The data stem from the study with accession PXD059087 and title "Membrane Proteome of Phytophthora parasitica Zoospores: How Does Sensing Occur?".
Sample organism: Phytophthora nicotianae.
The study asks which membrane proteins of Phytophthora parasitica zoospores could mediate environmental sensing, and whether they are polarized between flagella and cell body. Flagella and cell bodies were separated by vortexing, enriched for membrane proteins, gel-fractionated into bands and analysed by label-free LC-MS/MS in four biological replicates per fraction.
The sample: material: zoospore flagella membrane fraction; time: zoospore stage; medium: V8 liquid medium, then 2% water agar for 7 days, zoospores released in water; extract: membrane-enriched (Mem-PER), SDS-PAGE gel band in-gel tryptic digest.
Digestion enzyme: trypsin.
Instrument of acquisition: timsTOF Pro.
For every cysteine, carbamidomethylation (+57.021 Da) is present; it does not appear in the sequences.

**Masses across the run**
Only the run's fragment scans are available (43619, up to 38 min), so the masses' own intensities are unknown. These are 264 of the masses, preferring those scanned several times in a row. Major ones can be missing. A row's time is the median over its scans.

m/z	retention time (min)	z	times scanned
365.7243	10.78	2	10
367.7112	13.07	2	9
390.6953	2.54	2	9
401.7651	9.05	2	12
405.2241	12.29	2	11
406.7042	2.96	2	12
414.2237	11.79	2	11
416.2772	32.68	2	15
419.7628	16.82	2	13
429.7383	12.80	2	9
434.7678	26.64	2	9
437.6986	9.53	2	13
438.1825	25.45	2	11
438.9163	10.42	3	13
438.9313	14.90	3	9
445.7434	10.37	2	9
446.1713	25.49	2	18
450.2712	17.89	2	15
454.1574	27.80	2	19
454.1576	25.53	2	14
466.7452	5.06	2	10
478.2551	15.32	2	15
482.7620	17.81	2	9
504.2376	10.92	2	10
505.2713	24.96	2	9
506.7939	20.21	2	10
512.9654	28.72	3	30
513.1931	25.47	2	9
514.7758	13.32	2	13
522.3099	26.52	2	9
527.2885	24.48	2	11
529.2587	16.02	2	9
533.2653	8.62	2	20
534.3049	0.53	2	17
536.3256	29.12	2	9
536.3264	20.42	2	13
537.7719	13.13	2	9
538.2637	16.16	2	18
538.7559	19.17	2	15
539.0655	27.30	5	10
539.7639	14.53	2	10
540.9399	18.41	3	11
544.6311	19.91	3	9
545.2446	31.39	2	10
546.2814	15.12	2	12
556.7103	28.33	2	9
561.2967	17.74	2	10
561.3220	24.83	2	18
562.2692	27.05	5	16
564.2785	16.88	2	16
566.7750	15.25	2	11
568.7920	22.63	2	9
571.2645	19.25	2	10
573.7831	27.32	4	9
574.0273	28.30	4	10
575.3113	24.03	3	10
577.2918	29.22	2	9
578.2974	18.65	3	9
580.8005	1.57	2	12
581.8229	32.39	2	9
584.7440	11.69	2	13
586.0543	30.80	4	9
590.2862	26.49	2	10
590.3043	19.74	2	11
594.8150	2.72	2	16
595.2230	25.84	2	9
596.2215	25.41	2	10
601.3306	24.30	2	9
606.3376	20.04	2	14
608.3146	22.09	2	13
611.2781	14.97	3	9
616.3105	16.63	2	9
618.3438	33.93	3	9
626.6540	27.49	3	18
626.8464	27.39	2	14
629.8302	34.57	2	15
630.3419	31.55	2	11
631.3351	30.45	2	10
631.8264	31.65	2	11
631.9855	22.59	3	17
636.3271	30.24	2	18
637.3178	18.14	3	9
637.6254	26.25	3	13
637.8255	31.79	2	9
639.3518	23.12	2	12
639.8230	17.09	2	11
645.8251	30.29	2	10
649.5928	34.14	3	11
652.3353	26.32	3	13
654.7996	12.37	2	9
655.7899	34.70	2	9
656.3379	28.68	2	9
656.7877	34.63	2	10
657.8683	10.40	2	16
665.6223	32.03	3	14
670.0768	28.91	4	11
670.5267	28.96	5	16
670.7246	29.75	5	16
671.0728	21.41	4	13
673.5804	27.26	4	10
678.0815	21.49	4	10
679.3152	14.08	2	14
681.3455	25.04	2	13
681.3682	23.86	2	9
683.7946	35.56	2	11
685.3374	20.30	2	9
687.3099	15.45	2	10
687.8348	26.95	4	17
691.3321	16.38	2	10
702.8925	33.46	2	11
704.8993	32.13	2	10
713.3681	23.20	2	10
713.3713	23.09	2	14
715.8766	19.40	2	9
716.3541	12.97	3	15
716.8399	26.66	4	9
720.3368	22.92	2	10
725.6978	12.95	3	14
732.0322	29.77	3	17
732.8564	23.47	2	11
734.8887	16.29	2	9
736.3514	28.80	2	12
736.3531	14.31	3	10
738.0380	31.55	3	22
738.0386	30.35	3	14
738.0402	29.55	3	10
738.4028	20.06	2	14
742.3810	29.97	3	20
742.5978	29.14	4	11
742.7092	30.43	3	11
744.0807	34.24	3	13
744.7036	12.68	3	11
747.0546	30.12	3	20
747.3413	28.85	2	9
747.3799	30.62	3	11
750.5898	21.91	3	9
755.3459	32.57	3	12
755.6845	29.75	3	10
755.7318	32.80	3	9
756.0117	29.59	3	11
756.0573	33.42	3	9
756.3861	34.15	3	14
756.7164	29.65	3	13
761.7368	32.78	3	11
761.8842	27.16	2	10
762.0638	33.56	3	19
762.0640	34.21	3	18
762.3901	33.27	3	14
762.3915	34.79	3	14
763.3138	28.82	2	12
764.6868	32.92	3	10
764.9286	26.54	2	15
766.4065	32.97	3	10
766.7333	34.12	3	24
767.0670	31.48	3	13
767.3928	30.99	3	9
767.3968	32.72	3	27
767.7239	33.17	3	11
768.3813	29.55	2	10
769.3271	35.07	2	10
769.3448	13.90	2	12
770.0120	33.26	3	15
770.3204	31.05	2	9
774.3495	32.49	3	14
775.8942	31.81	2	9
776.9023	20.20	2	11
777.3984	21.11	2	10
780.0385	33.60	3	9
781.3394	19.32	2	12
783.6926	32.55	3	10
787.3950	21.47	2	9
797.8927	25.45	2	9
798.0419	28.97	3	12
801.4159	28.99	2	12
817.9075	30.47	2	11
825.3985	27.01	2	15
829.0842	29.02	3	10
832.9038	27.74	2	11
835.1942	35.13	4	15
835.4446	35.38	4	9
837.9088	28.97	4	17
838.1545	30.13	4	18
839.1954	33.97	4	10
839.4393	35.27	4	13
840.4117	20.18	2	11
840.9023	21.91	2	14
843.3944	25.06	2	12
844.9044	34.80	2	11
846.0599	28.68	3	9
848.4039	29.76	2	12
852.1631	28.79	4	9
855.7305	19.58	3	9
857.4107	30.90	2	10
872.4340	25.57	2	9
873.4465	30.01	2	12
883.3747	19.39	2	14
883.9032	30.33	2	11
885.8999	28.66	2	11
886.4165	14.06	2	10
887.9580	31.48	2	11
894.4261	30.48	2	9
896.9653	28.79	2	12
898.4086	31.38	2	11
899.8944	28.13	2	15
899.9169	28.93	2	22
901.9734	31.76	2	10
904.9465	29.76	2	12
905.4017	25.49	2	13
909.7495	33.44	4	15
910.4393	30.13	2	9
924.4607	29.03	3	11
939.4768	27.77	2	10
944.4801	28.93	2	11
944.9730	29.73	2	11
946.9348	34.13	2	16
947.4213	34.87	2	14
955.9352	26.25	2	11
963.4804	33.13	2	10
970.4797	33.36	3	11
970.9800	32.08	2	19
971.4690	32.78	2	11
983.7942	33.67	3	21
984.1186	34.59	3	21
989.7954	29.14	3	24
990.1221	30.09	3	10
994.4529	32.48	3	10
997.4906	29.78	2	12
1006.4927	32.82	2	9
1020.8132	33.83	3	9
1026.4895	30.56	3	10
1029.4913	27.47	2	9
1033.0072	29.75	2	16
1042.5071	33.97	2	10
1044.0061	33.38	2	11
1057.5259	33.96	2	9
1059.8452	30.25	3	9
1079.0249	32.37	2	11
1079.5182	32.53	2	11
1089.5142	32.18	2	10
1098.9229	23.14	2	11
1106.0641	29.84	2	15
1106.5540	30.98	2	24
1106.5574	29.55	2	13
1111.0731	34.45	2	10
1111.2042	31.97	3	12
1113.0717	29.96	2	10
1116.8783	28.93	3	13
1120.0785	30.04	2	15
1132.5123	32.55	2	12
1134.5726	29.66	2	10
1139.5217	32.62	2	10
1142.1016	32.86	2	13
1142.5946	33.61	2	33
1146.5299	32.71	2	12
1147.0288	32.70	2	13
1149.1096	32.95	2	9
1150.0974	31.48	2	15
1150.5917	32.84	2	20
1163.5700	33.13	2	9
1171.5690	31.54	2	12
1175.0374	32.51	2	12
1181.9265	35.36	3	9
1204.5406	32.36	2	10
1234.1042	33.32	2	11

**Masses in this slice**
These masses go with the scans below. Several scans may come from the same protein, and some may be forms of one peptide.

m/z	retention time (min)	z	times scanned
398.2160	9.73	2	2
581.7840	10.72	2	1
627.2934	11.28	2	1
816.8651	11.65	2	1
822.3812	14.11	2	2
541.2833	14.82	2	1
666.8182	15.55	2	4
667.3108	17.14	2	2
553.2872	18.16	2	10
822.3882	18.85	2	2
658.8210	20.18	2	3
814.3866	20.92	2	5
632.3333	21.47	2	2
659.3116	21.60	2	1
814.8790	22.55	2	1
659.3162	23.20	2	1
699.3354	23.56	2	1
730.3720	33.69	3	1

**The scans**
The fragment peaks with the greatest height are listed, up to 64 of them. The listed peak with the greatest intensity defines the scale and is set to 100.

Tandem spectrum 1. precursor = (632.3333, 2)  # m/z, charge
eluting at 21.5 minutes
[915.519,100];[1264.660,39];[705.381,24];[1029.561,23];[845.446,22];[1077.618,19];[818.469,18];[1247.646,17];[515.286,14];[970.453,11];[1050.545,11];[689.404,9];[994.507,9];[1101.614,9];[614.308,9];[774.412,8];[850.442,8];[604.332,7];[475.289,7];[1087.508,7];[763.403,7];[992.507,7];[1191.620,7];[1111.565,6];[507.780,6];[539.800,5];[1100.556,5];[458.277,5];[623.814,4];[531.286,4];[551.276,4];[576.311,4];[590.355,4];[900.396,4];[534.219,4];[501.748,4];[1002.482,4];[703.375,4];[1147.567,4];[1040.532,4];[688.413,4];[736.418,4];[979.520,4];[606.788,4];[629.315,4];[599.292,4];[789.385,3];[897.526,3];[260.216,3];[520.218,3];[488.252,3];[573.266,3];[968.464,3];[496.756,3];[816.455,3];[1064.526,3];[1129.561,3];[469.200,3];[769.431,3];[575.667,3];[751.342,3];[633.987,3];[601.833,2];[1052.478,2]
Peptide matches:
1. YANPLTEQSLK (high, 99%)
Fragment ions: 915.519 (y(8)), 705.381 (y(6)), 1029.561 (y(9)), 818.469 (y(7)), 515.286 (y(9)++), 604.332 (y(5)), 475.289 (y(4)), 789.385 (b(7))

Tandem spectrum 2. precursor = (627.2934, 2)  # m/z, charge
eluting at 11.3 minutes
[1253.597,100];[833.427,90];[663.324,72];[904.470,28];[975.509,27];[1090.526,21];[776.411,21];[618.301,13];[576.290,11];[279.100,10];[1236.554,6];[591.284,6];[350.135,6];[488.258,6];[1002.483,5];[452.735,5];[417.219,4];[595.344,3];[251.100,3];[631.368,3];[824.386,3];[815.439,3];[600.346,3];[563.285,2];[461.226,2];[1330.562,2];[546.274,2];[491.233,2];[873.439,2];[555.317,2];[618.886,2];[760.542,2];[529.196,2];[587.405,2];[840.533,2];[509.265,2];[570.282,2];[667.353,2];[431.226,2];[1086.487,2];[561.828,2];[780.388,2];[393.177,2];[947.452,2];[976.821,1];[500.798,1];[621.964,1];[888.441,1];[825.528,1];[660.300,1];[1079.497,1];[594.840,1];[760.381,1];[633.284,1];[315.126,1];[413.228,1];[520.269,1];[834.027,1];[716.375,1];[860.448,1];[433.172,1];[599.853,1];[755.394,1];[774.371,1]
Peptide matches:
1. YDAAGISYTHR (fairly high, 90%)
Fragment ions: 1253.597 (prec), 833.427 (y(7)), 663.324 (y(5)), 904.470 (y(8)), 975.509 (y(9)), 1090.526 (y(10)), 776.411 (y(6)), 618.301 (prec-H2O++), 576.290 (y(4)), 279.100 (b(2)), 591.284 (b(6)), 350.135 (b(3)), 488.258 (y(9)++), 452.735 (y(8)++), 417.219 (y(7)++), 251.100 (a(2)), 563.285 (a(6)), 660.300 (b(7)-H2O), 1079.497 (b(10)), 413.228 (y(3))

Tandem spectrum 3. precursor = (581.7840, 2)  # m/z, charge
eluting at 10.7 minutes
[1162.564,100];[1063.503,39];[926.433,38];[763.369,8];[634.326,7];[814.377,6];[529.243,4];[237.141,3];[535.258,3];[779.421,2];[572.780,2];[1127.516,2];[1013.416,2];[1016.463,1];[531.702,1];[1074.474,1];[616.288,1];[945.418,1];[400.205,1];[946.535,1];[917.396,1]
Peptide matches:
1. VHYEVGEMAK (high, 99%)
Fragment ions: 1162.564 (prec), 926.433 (y(8)), 763.369 (y(7)), 634.326 (y(6)), 814.377 (b(7)), 529.243 (b(4)), 535.258 (y(5)), 572.780 (prec-H2O++), 1016.463 (b(9)), 945.418 (b(8))

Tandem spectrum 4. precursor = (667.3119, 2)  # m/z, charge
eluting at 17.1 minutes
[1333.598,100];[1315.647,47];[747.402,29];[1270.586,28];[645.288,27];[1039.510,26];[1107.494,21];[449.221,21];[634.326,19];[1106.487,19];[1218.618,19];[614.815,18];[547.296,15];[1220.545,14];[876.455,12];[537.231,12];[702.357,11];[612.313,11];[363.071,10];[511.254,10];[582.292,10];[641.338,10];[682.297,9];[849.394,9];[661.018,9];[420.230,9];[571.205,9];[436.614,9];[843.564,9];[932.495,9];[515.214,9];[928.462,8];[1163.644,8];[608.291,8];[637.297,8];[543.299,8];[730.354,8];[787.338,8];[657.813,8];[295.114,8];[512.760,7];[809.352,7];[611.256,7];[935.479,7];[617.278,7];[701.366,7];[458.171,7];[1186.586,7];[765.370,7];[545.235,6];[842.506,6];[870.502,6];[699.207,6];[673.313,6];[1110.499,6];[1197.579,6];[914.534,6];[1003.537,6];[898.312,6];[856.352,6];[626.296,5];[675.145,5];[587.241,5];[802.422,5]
Peptide matches:
1. M[Oxidation]FYQ[Deamidated]LSQNASK (high, 99%)
Fragment ions: 747.402 (y(7)), 1039.510 (y(9)), 634.326 (y(6)), 547.296 (y(5)), 876.455 (y(8)), 511.254 (y(9)-H2O++), 682.297 (b(5)-H2O), 787.338 (b(6)), 295.114 (b(2)), 617.278 (y(6)-NH3), 458.171 (b(3)), 1186.586 (y(10))

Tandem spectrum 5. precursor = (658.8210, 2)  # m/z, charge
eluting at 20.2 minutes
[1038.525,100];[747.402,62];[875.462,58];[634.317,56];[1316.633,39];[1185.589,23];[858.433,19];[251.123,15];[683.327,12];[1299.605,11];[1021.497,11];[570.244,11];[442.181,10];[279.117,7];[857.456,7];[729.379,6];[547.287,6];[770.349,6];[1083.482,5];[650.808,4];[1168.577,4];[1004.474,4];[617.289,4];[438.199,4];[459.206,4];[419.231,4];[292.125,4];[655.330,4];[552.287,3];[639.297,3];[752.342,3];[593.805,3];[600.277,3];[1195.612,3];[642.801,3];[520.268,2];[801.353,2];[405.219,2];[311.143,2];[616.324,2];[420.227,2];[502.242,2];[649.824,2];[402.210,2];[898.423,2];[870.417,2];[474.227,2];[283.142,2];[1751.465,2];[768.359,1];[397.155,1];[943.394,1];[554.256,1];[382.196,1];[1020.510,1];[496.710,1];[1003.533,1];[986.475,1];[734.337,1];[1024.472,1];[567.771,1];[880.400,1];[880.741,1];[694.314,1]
Against scan 4, this peptide measures about 16.98 Da lighter. Recurring here: scan 4's y(5), y(6) and y(7). Moved by the same mass: that scan's b(6) to 770.349.
Peptide matches:
1. MFYQLSQNASK (high, 99%)
Fragment ions: 1038.525 (y(9)), 747.402 (y(7)), 875.462 (y(8)), 634.317 (y(6)), 1316.633 (prec), 1185.589 (y(10)), 858.433 (y(8)-NH3), 251.123 (a(2)), 683.327 (b(5)), 1021.497 (y(9)-NH3), 570.244 (b(4)), 442.181 (b(3)), 279.117 (b(2)), 857.456 (y(8)-H2O), 729.379 (y(7)-H2O), 547.287 (y(5)), 770.349 (b(6)), 1083.482 (b(9)), 1168.577 (y(10)-NH3), 617.289 (y(6)-NH3), 419.231 (y(4)), 655.330 (a(5)), 552.287 (int FYQL), 752.342 (b(6)-H2O), 649.824 (prec-H2O++), 898.423 (b(7)), 870.417 (a(7)), 1020.510 (y(9)-H2O), 880.400 (b(7)-H2O)

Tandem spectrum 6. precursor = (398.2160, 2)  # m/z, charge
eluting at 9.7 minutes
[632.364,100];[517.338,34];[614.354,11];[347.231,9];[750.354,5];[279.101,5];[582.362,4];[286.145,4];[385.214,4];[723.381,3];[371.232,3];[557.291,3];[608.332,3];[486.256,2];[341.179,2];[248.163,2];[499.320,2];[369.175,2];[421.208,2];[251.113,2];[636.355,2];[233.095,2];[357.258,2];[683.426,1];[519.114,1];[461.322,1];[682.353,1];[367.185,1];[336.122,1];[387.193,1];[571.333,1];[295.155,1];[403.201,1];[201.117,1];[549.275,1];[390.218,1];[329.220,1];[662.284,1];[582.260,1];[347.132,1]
Peptide matches:
1. YDGIVTK (high, 99%)
Fragment ions: 632.364 (y(6)), 517.338 (y(5)), 614.354 (y(6)-H2O), 347.231 (y(3)), 279.101 (b(2)), 385.214 (int DGIV), 371.232 (int GIVT), 248.163 (y(2)), 336.122 (b(3)), 329.220 (y(3)-H2O)

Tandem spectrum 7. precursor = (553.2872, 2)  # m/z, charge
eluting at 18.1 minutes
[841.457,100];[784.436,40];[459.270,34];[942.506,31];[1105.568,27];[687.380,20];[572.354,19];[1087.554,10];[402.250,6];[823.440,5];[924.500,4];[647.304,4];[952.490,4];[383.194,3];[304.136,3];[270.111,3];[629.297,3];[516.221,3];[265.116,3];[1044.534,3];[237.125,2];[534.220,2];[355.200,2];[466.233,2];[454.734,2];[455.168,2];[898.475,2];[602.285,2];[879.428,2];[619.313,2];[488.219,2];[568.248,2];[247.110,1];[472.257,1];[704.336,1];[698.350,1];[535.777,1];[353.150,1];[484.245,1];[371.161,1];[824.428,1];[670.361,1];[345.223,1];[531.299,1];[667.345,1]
Peptide matches:
1. YTGPDLGGAVR (high, 99%)
Fragment ions: 841.457 (y(9)), 784.436 (y(8)), 459.270 (y(5)), 942.506 (y(10)), 1105.568 (prec), 687.380 (y(7)), 572.354 (y(6)), 402.250 (y(4)), 823.440 (y(9)-H2O), 924.500 (y(10)-H2O), 647.304 (b(6)), 383.194 (int GPDL), 270.111 (int GPD), 629.297 (b(6)-H2O), 265.116 (b(2)), 237.125 (a(2)), 534.220 (b(5)), 619.313 (a(6)), 247.110 (b(2)-H2O), 704.336 (b(7)), 371.161 (int TGPD), 824.428 (y(9)-NH3), 670.361 (y(7)-NH3), 345.223 (y(3))

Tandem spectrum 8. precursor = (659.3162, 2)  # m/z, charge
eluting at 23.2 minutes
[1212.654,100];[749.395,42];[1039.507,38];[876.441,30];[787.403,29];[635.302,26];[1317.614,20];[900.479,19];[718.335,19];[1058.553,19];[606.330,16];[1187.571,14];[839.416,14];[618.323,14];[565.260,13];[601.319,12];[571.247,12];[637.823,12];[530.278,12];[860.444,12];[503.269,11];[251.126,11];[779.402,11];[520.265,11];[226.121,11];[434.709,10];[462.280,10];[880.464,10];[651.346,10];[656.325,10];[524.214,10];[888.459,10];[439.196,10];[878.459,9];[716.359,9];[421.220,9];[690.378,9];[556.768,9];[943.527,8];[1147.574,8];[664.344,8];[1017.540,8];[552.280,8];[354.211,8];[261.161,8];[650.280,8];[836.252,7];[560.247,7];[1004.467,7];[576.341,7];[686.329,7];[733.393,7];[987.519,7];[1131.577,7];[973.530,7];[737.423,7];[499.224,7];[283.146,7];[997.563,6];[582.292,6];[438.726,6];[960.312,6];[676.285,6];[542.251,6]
Peptide matches:
1. MFYQLSQ[Deamidated]NASK (very low, 25%)
2. MFYQLSQN[Deamidated]ASK (very low, 20%)
These differ only in where the modification sits.
Fragment ions for the first candidate: 1039.507 (y(9)), 876.441 (y(8)), 635.302 (y(6)), 1317.614 (prec), 438.726 (y(8)++)

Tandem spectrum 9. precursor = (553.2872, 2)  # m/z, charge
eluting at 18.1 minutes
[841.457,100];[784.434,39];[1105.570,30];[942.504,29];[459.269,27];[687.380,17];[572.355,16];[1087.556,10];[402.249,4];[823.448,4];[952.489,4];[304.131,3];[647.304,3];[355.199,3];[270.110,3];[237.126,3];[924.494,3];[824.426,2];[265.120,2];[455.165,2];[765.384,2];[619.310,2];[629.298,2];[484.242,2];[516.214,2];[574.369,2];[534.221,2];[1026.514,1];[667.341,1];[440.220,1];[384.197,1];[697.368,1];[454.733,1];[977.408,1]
The same precursor as scan 7 and at about the same time. Recurring here: scan 7's b(6), y(4), y(5), y(6), y(7), y(8), y(9) and y(10).
Peptide matches:
1. YTGPDLGGAVR (high, 99%)
Fragment ions: 841.457 (y(9)), 784.434 (y(8)), 1105.570 (prec), 942.504 (y(10)), 459.269 (y(5)), 687.380 (y(7)), 572.355 (y(6)), 402.249 (y(4)), 823.448 (y(9)-H2O), 304.131 (b(3)-H2O), 647.304 (b(6)), 270.110 (int GPD), 237.126 (a(2)), 924.494 (y(10)-H2O), 824.426 (y(9)-NH3), 265.120 (b(2)), 619.310 (a(6)), 629.298 (b(6)-H2O), 516.214 (b(5)-H2O), 534.221 (b(5))

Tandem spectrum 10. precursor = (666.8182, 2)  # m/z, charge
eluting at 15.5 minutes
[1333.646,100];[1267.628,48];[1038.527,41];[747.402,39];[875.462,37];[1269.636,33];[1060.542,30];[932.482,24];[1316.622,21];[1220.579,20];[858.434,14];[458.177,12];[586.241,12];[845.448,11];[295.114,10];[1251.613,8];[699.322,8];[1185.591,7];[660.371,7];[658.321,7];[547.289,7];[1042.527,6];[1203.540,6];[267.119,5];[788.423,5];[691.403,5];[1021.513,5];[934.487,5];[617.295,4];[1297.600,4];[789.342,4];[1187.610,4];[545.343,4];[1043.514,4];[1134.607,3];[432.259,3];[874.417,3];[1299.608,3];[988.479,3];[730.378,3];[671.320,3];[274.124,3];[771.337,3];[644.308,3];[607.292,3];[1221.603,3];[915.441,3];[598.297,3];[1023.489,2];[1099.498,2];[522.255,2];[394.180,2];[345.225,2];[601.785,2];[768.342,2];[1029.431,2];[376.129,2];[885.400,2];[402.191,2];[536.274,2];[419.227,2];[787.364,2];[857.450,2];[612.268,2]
Against scan 4, this peptide measures about 0.99 Da lighter. Recurring here: scan 4's b(2), b(3), y(5) and y(7). Moved by the same mass: scan 4's y(8) to 875.462, y(9) to 1038.527, y(10) to 1185.591.
Peptide matches:
1. M[Oxidation]FYQLSQNASK (high, 99%)
Fragment ions: 1038.527 (y(9)), 747.402 (y(7)), 875.462 (y(8)), 858.434 (y(8)-NH3), 458.177 (b(3)), 586.241 (b(4)), 295.114 (b(2)), 699.322 (b(5)), 1185.591 (y(10)), 547.289 (y(5)), 267.119 (a(2)), 1021.513 (y(9)-NH3), 617.295 (y(6)-NH3), 730.378 (y(7)-NH3), 1099.498 (b(9)), 394.180 (b(3)-CH4SO), 768.342 (b(6)-H2O), 419.227 (y(4)), 857.450 (y(8)-H2O)
Further peaks fit a co-eluting peptide: LCQSGQDLSGLR, charge 2, m/z 667.33; its peaks: 274.124 (b(2)), 345.225 (y(3)), 432.259 (y(4)), 545.343 (y(5)), 660.371 (y(6)), 845.448 (y(8)), 932.482 (y(9)), 1060.542 (y(10)), 1220.579 (y(11))

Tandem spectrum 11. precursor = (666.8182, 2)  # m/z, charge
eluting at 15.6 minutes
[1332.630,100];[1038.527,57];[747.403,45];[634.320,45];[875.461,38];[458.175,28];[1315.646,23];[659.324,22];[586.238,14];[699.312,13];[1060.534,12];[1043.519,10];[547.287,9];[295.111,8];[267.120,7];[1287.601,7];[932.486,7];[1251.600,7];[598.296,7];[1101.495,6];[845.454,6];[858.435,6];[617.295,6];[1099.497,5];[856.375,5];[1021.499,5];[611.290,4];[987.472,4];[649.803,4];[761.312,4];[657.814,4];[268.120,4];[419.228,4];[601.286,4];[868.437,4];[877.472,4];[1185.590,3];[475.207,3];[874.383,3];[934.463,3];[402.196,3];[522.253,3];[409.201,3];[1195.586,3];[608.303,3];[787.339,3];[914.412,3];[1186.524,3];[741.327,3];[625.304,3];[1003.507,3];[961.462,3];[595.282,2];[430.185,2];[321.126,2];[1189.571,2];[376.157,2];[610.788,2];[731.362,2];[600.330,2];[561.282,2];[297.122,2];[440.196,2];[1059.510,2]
Same precursor as scan 10 and at about the same time. Shared peaks include that scan's b(5), b(9), y(4), y(5), y(7), y(8), y(9) and y(10).
Peptide matches:
1. M[Oxidation]FYQLSQNASK (high, 99%)
Fragment ions: 1332.630 (prec), 1038.527 (y(9)), 747.403 (y(7)), 634.320 (y(6)), 875.461 (y(8)), 458.175 (b(3)), 586.238 (b(4)), 699.312 (b(5)), 547.287 (y(5)), 295.111 (b(2)), 267.120 (a(2)), 858.435 (y(8)-NH3), 617.295 (y(6)-NH3), 1099.497 (b(9)), 1021.499 (y(9)-NH3), 657.814 (prec-H2O++), 419.228 (y(4)), 1185.590 (y(10)), 402.196 (y(4)-NH3), 914.412 (b(7)), 1186.524 (b(10)), 430.185 (a(3))

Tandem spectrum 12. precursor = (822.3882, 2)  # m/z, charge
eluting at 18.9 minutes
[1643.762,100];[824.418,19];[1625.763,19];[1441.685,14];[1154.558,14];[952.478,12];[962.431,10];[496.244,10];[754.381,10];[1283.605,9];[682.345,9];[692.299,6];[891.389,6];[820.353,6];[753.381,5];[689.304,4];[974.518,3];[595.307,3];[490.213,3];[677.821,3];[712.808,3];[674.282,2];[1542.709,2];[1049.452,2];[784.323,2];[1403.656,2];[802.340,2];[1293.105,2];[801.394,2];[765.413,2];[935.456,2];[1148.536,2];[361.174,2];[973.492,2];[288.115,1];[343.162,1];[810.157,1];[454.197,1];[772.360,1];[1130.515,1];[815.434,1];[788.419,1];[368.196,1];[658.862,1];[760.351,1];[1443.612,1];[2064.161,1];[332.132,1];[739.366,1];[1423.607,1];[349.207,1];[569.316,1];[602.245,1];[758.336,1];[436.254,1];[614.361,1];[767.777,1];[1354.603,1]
Peptide matches:
1. TTSAEW[Oxidation]QAASVEYGK (fairly high, 90%)
Fragment ions: 1643.762 (prec), 824.418 (y(8)), 1441.685 (y(13)), 1154.558 (y(10)), 952.478 (y(9)), 962.431 (b(9)), 496.244 (y(4)), 1283.605 (y(11)), 682.345 (y(6)), 692.299 (b(6)), 891.389 (b(8)), 820.353 (b(7)), 753.381 (y(7)), 595.307 (y(5)), 490.213 (b(5)), 677.821 (y(12)++), 712.808 (y(13)-NH3++), 674.282 (b(6)-H2O), 1542.709 (y(14)), 1049.452 (b(10)), 802.340 (b(7)-H2O), 935.456 (y(9)-NH3), 1148.536 (b(11)), 361.174 (b(4)), 343.162 (b(4)-H2O), 1130.515 (b(11)-H2O), 368.196 (y(7)-H2O++), 1423.607 (b(13)-NH3)

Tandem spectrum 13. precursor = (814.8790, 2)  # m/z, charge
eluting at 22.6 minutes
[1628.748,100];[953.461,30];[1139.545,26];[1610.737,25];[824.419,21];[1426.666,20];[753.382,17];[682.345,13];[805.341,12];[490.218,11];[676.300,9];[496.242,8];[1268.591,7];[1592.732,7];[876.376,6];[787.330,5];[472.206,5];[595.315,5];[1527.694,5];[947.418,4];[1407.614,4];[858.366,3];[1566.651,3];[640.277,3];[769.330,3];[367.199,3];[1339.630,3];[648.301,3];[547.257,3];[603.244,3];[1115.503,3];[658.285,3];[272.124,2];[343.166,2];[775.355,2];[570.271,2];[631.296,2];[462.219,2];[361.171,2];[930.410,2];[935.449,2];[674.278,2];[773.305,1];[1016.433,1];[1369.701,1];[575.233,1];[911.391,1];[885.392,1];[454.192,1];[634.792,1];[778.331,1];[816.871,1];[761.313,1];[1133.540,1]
Compared with scan 12, this peptide measures about 15.02 Da lighter. Recurring here: that scan's b(4), b(5), y(4), y(5), y(6), y(7) and y(8). Moved by the same mass: that scan's b(7) to 805.341, b(8) to 876.376, b(9) to 947.418, y(10) to 1139.545, y(11) to 1268.591.
Peptide matches:
1. TTSAEWQ[Deamidated]AASVEYGK (high, 99%)
Fragment ions: 1628.748 (prec), 953.461 (y(9)), 1139.545 (y(10)), 824.419 (y(8)), 1426.666 (y(13)), 753.382 (y(7)), 682.345 (y(6)), 805.341 (b(7)), 490.218 (b(5)), 676.300 (b(6)), 496.242 (y(4)), 1268.591 (y(11)), 876.376 (b(8)), 787.330 (b(7)-H2O), 472.206 (b(5)-H2O), 595.315 (y(5)), 1527.694 (y(14)), 947.418 (b(9)), 1407.614 (b(13)-H2O), 858.366 (b(8)-H2O), 367.199 (y(3)), 1339.630 (y(12)), 648.301 (a(6)), 1115.503 (b(11)-H2O), 658.285 (b(6)-H2O), 272.124 (b(3)-H2O), 343.166 (b(4)-H2O), 570.271 (y(10)++), 462.219 (a(5)), 361.171 (b(4)), 935.449 (y(9)-H2O), 1016.433 (b(10)-H2O), 634.792 (y(11)++)

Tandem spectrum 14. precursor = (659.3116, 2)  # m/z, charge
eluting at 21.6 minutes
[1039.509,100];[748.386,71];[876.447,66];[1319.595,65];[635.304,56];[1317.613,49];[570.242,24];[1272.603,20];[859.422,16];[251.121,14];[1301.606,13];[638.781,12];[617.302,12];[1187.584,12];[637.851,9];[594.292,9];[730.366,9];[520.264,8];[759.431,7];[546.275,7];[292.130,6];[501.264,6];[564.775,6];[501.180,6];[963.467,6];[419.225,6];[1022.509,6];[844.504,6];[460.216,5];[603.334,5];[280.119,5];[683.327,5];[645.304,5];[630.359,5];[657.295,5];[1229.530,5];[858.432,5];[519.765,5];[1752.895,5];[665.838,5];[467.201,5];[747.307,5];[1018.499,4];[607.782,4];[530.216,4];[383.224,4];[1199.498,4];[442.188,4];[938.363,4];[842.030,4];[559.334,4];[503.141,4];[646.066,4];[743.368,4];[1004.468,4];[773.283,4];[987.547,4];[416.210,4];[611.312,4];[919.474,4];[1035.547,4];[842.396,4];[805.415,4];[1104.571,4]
Compared with scan 5, this peptide measures about 0.98 Da heavier. The peaks in common include scan 5's b(3), b(4), b(5) and y(4). Shifted by that mass: scan 5's y(6) to 635.304, y(7) to 748.386, y(8) to 876.447, y(9) to 1039.509.
Peptide matches:
1. MFYQLSQ[Deamidated]NASK (fairly high, 95%)
Fragment ions: 1039.509 (y(9)), 748.386 (y(7)), 876.447 (y(8)), 635.304 (y(6)), 570.242 (b(4)), 859.422 (y(8)-NH3), 251.121 (a(2)), 617.302 (y(6)-H2O), 730.366 (y(7)-H2O), 520.264 (y(9)++), 292.130 (int YQ), 419.225 (y(4)), 683.327 (b(5)), 858.432 (y(8)-H2O), 442.188 (b(3))

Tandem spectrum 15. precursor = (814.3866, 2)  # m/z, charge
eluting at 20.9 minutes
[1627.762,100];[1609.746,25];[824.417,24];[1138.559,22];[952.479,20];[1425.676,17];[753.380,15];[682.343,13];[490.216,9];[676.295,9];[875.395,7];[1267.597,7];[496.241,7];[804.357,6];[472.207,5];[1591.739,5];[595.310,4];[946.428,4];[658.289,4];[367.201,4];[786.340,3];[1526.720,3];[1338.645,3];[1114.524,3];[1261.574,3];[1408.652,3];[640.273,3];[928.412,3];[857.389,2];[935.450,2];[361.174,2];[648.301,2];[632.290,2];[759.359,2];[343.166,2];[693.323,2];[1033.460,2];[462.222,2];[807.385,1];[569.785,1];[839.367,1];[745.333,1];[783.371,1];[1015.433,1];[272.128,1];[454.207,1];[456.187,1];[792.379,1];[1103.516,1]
Against scan 13, the neutral mass is about 0.98 Da lighter. The peaks in common include that scan's b(5), b(6), y(3), y(4), y(5), y(6), y(7) and y(8). Shifted by that mass: that scan's b(7) to 804.357, b(8) to 875.395, b(9) to 946.428, y(9) to 952.479, y(10) to 1138.559.
Peptide matches:
1. TTSAEWQAASVEYGK (high, 99%)
Fragment ions: 1627.762 (prec), 824.417 (y(8)), 1138.559 (y(10)), 952.479 (y(9)), 1425.676 (y(13)), 753.380 (y(7)), 682.343 (y(6)), 490.216 (b(5)), 676.295 (b(6)), 875.395 (b(8)), 1267.597 (y(11)), 496.241 (y(4)), 804.357 (b(7)), 472.207 (b(5)-H2O), 595.310 (y(5)), 946.428 (b(9)), 658.289 (b(6)-H2O), 367.201 (y(3)), 786.340 (b(7)-H2O), 1526.720 (y(14)), 1338.645 (y(12)), 1114.524 (b(11)-H2O), 1261.574 (b(12)), 1408.652 (y(13)-NH3), 928.412 (b(9)-H2O), 857.389 (b(8)-H2O), 935.450 (y(9)-NH3), 361.174 (b(4)), 648.301 (a(6)), 343.166 (b(4)-H2O), 1033.460 (b(10)), 462.222 (a(5)), 807.385 (y(8)-NH3), 569.785 (y(10)++), 272.128 (b(3)-H2O)

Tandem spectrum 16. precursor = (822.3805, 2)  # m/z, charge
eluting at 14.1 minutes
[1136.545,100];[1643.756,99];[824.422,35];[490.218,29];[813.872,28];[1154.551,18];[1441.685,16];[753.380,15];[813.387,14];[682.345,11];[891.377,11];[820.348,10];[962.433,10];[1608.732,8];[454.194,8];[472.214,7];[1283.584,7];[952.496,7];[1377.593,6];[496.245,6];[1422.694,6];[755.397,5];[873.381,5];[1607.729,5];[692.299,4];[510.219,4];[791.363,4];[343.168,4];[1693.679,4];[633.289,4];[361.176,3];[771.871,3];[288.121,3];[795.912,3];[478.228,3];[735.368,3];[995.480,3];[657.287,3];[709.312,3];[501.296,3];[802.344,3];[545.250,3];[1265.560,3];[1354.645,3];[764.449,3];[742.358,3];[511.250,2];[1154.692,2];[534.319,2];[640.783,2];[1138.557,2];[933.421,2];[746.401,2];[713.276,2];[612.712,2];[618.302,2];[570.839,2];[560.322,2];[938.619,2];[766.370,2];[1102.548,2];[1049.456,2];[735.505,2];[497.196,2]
The same precursor as scan 12, but 5 min earlier. Shared peaks include scan 12's y(4), y(6), y(7), y(8), y(9), y(10), y(11) and y(13).
Peptide matches:
1. TTSAEW[Oxidation]QAASVEYGK (fairly high, 90%)
Fragment ions: 1136.545 (y(10)-H2O), 824.422 (y(8)), 490.218 (b(5)), 813.872 (prec-NH3++), 1154.551 (y(10)), 1441.685 (y(13)), 753.380 (y(7)), 813.387 (prec-H2O++), 682.345 (y(6)), 891.377 (b(8)), 820.348 (b(7)), 962.433 (b(9)), 472.214 (b(5)-H2O), 1283.584 (y(11)), 952.496 (y(9)), 496.245 (y(4)), 873.381 (b(8)-H2O), 692.299 (b(6)), 343.168 (b(4)-H2O), 633.289 (y(11)-H2O++), 361.176 (b(4)), 771.871 (y(14)++), 288.121 (int SAE), 478.228 (y(4)-H2O), 735.368 (y(7)-H2O), 802.344 (b(7)-H2O), 1265.560 (y(11)-H2O), 1354.645 (y(12)), 1049.456 (b(10))

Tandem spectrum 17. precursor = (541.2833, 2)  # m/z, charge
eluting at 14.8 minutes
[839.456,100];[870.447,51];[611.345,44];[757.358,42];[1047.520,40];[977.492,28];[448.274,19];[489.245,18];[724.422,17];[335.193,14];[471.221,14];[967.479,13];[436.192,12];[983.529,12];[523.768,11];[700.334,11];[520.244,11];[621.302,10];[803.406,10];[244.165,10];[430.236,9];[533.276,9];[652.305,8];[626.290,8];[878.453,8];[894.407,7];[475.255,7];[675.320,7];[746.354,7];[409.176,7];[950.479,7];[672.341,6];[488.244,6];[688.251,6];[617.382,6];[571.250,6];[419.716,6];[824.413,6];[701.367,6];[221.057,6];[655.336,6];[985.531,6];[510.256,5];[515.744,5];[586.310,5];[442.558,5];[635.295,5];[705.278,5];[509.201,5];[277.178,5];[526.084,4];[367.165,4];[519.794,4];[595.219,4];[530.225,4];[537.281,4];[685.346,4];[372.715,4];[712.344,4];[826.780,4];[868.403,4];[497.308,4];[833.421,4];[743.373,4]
Peptide matches:
1. NQDLYLSTK (high, 99%)
Fragment ions: 839.456 (y(7)), 611.345 (y(5)), 448.274 (y(4)), 724.422 (y(6)), 335.193 (y(3)), 471.221 (b(4)), 520.244 (int QDLY), 475.255 (y(8)-H2O++), 950.479 (y(8)-NH3)

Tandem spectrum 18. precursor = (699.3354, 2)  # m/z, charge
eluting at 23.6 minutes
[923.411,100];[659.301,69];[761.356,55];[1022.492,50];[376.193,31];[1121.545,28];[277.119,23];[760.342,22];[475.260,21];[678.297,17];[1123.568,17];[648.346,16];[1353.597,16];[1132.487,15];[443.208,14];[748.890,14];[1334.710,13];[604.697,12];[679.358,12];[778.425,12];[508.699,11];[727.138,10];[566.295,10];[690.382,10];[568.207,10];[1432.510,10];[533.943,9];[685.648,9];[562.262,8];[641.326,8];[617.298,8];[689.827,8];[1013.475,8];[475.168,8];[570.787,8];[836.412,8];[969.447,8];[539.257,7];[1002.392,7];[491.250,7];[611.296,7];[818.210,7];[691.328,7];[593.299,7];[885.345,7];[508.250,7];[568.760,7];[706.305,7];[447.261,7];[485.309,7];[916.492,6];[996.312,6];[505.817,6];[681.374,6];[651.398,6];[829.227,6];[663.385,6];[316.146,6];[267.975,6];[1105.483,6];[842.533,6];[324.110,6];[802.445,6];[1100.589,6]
Peptide matches:
1. FEVVYTPADGGDK (high, 99%)
Fragment ions: 923.411 (y(9)), 659.301 (y(7)), 1022.492 (b(9)), 376.193 (b(3)), 1121.545 (y(11)), 277.119 (b(2)), 760.342 (y(8)), 475.260 (b(4)), 836.412 (b(7)), 491.250 (int EVVY), 447.261 (a(4))

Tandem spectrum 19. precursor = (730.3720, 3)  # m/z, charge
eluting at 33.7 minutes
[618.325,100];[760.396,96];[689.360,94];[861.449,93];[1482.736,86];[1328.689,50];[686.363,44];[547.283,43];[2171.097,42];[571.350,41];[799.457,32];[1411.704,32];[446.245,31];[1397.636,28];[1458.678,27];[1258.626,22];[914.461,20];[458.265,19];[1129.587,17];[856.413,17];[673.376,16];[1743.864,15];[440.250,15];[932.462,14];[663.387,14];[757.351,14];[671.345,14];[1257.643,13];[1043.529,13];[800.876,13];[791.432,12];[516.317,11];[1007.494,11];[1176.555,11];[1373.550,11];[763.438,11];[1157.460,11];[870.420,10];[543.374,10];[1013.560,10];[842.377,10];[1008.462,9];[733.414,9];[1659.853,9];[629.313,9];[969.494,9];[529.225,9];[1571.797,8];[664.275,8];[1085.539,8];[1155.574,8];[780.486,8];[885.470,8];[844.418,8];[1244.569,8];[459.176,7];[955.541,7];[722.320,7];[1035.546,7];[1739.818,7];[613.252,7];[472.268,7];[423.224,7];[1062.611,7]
Peptide matches:
1. VGSTLIDIDVDEATAAATQGGGK (high, 99%)
Fragment ions: 618.325 (y(7)), 760.396 (y(9)), 689.360 (y(8)), 861.449 (y(10)), 1482.736 (b(15)-H2O), 1328.689 (b(13)), 686.363 (b(7)), 547.283 (y(6)), 571.350 (b(6)), 799.457 (b(8)), 1411.704 (b(14)-H2O), 446.245 (y(5)), 914.461 (y(11)-H2O), 458.265 (b(5)), 1743.864 (b(18)), 440.250 (b(5)-H2O), 932.462 (y(11)), 671.345 (y(8)-H2O), 1257.643 (b(12)), 1043.529 (y(12)-H2O), 800.876 (y(17)-H2O++), 1176.555 (y(13)), 1013.560 (b(10)), 629.313 (y(14)-H2O++), 1571.797 (b(16)), 844.418 (y(10)-NH3), 459.176 (int DVDE)

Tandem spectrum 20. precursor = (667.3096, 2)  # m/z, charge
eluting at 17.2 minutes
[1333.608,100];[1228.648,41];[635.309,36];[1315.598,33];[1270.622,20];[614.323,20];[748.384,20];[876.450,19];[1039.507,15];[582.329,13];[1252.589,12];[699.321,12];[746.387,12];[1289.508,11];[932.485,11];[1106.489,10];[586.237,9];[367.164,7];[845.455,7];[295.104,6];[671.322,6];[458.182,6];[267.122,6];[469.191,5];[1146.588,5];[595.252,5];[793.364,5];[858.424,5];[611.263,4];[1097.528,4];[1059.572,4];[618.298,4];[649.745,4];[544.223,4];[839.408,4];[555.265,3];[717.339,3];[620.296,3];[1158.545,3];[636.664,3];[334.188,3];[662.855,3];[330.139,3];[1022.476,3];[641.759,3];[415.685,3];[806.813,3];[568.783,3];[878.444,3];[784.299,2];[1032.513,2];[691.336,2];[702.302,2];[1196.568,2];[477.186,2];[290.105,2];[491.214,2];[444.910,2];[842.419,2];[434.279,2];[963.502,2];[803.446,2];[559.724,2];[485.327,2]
Peptide matches:
1. M[Oxidation]FYQLSQ[Deamidated]NASK (very low, 30%)
2. M[Oxidation]FYQLSQN[Deamidated]ASK (very low, 25%)
These differ only in where the modification sits.
Fragment ions for the first candidate: 635.309 (y(6)), 748.384 (y(7)), 876.450 (y(8)), 1039.507 (y(9)), 699.321 (b(5)), 586.237 (b(4)), 671.322 (a(5)), 458.182 (b(3)), 267.122 (a(2)), 858.424 (y(8)-H2O), 1022.476 (y(9)-NH3)

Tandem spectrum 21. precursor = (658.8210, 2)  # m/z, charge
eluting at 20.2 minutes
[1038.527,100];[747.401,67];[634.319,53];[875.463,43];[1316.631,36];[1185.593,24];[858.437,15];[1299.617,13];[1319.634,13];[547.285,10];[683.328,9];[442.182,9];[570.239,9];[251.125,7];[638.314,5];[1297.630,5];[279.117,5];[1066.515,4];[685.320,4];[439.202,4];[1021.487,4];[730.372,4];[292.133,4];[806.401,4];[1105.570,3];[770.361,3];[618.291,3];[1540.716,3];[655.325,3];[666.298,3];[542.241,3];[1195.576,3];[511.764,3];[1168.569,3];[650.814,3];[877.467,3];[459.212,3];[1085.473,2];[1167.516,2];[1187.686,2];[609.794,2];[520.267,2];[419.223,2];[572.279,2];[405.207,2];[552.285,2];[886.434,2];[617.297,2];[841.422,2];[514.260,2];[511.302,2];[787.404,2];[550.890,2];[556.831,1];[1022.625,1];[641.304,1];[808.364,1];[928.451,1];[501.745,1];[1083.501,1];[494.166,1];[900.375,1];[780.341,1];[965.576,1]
Same precursor as scan 5 and at about the same time. Recurring here: that scan's b(9), y(4), y(5), y(6), y(7), y(8), y(9) and y(10).
Peptide matches:
1. MFYQLSQNASK (high, 99%)
Fragment ions: 1038.527 (y(9)), 747.401 (y(7)), 634.319 (y(6)), 875.463 (y(8)), 1316.631 (prec), 1185.593 (y(10)), 858.437 (y(8)-NH3), 547.285 (y(5)), 683.328 (b(5)), 442.182 (b(3)), 570.239 (b(4)), 251.125 (a(2)), 279.117 (b(2)), 439.202 (int FYQ), 1021.487 (y(9)-NH3), 730.372 (y(7)-NH3), 292.133 (int YQ), 770.361 (b(6)), 666.298 (b(5)-NH3), 1168.569 (y(10)-NH3), 419.223 (y(4)), 552.285 (int FYQL), 617.297 (y(6)-NH3), 1083.501 (b(9))

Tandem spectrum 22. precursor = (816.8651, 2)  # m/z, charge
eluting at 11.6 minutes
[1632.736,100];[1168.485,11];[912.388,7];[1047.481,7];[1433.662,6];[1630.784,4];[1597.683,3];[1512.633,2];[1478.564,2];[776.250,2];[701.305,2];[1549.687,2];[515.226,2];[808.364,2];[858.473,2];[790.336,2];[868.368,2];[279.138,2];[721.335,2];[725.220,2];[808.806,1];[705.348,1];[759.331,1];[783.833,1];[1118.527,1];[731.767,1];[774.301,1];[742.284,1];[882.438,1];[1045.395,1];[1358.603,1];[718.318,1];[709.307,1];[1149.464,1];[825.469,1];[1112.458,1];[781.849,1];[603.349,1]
Peptide matches:
1. AQEGEADNNTVDIEK (low, 60%)
Fragment ions: 1632.736 (prec), 1047.481 (y(9)), 1433.662 (y(13)), 808.364 (prec-NH3++), 1118.527 (y(10)), 1112.458 (b(11)-NH3)

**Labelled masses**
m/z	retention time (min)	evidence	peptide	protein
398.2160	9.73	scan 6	YDGIVTK	Dihydrolipoamide acetyltransferase component of pyruvate dehydrogenase complex (W2LR07)
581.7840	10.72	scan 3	VHYEVGEMAK	Dihydrolipoamide acetyltransferase component of pyruvate dehydrogenase complex (W2LR07)
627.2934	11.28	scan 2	YDAAGISYTHR	Isocitrate dehydrogenase [NADP] (A0A0W8E0M7)
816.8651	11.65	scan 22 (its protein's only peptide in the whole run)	AQEGEADNNTVDIEK (uncertain)	Carbonic anhydrase (W2HC14), if the peptide is right (rests on one peptide)
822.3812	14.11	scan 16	TTSAEW[Oxidation]QAASVEYGK	Uncharacterized protein (W2LLH2)
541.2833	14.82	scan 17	NQDLYLSTK	Isocitrate dehydrogenase [NADP] (A0A0W8E0M7)
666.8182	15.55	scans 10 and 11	M[Oxidation]FYQLSQNASK	Uncharacterized protein (W2LLH2)
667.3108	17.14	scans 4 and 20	M[Oxidation]FYQ[Deamidated]LSQNASK	Uncharacterized protein (W2LLH2)
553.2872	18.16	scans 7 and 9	YTGPDLGGAVR	Uncharacterized protein (W2LLH2)
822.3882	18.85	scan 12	TTSAEW[Oxidation]QAASVEYGK	Uncharacterized protein (W2LLH2)
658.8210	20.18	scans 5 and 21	MFYQLSQNASK	Uncharacterized protein (W2LLH2)
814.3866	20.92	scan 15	TTSAEWQAASVEYGK	Uncharacterized protein (W2LLH2)
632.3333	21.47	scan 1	YANPLTEQSLK	Ferrochelatase, mitochondrial (W2P2Z9)
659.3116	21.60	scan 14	MFYQLSQ[Deamidated]NASK	Uncharacterized protein (W2LLH2)
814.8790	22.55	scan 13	TTSAEWQ[Deamidated]AASVEYGK	Uncharacterized protein (W2LLH2)
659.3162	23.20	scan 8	MFYQLSQ[Deamidated]NASK (only a guess)	Uncharacterized protein (W2LLH2), if the peptide is right
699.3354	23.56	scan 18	FEVVYTPADGGDK	Isocitrate dehydrogenase [NADP] (A0A0W8E0M7)
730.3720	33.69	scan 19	VGSTLIDIDVDEATAAATQGGGK	Dihydrolipoamide acetyltransferase component of pyruvate dehydrogenase complex (W2LR07)

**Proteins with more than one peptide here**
- Scans 2, 17 and 18: 3 peptides of Isocitrate dehydrogenase [NADP] (AM587_10009468, A0A0W8E0M7). These scans cover residues 171-183, 222-230 and 257-267 of its 427 residues.
- Scans 3, 6 and 19: 3 peptides of Dihydrolipoamide acetyltransferase component of pyruvate dehydrogenase complex (L917_04039, W2LR07). These scans cover residues 82-121 of its 482 residues.
- Scans 4, 5, 7, 9, 10, 11, 12, 13, 14, 15, 16 and 21: 3 peptides of Uncharacterized protein (AM587_10013894, W2LLH2). These scans cover residues 1-11, 35-45 and 50-64 of its 76 residues. Scans 8 and 20 may belong here too.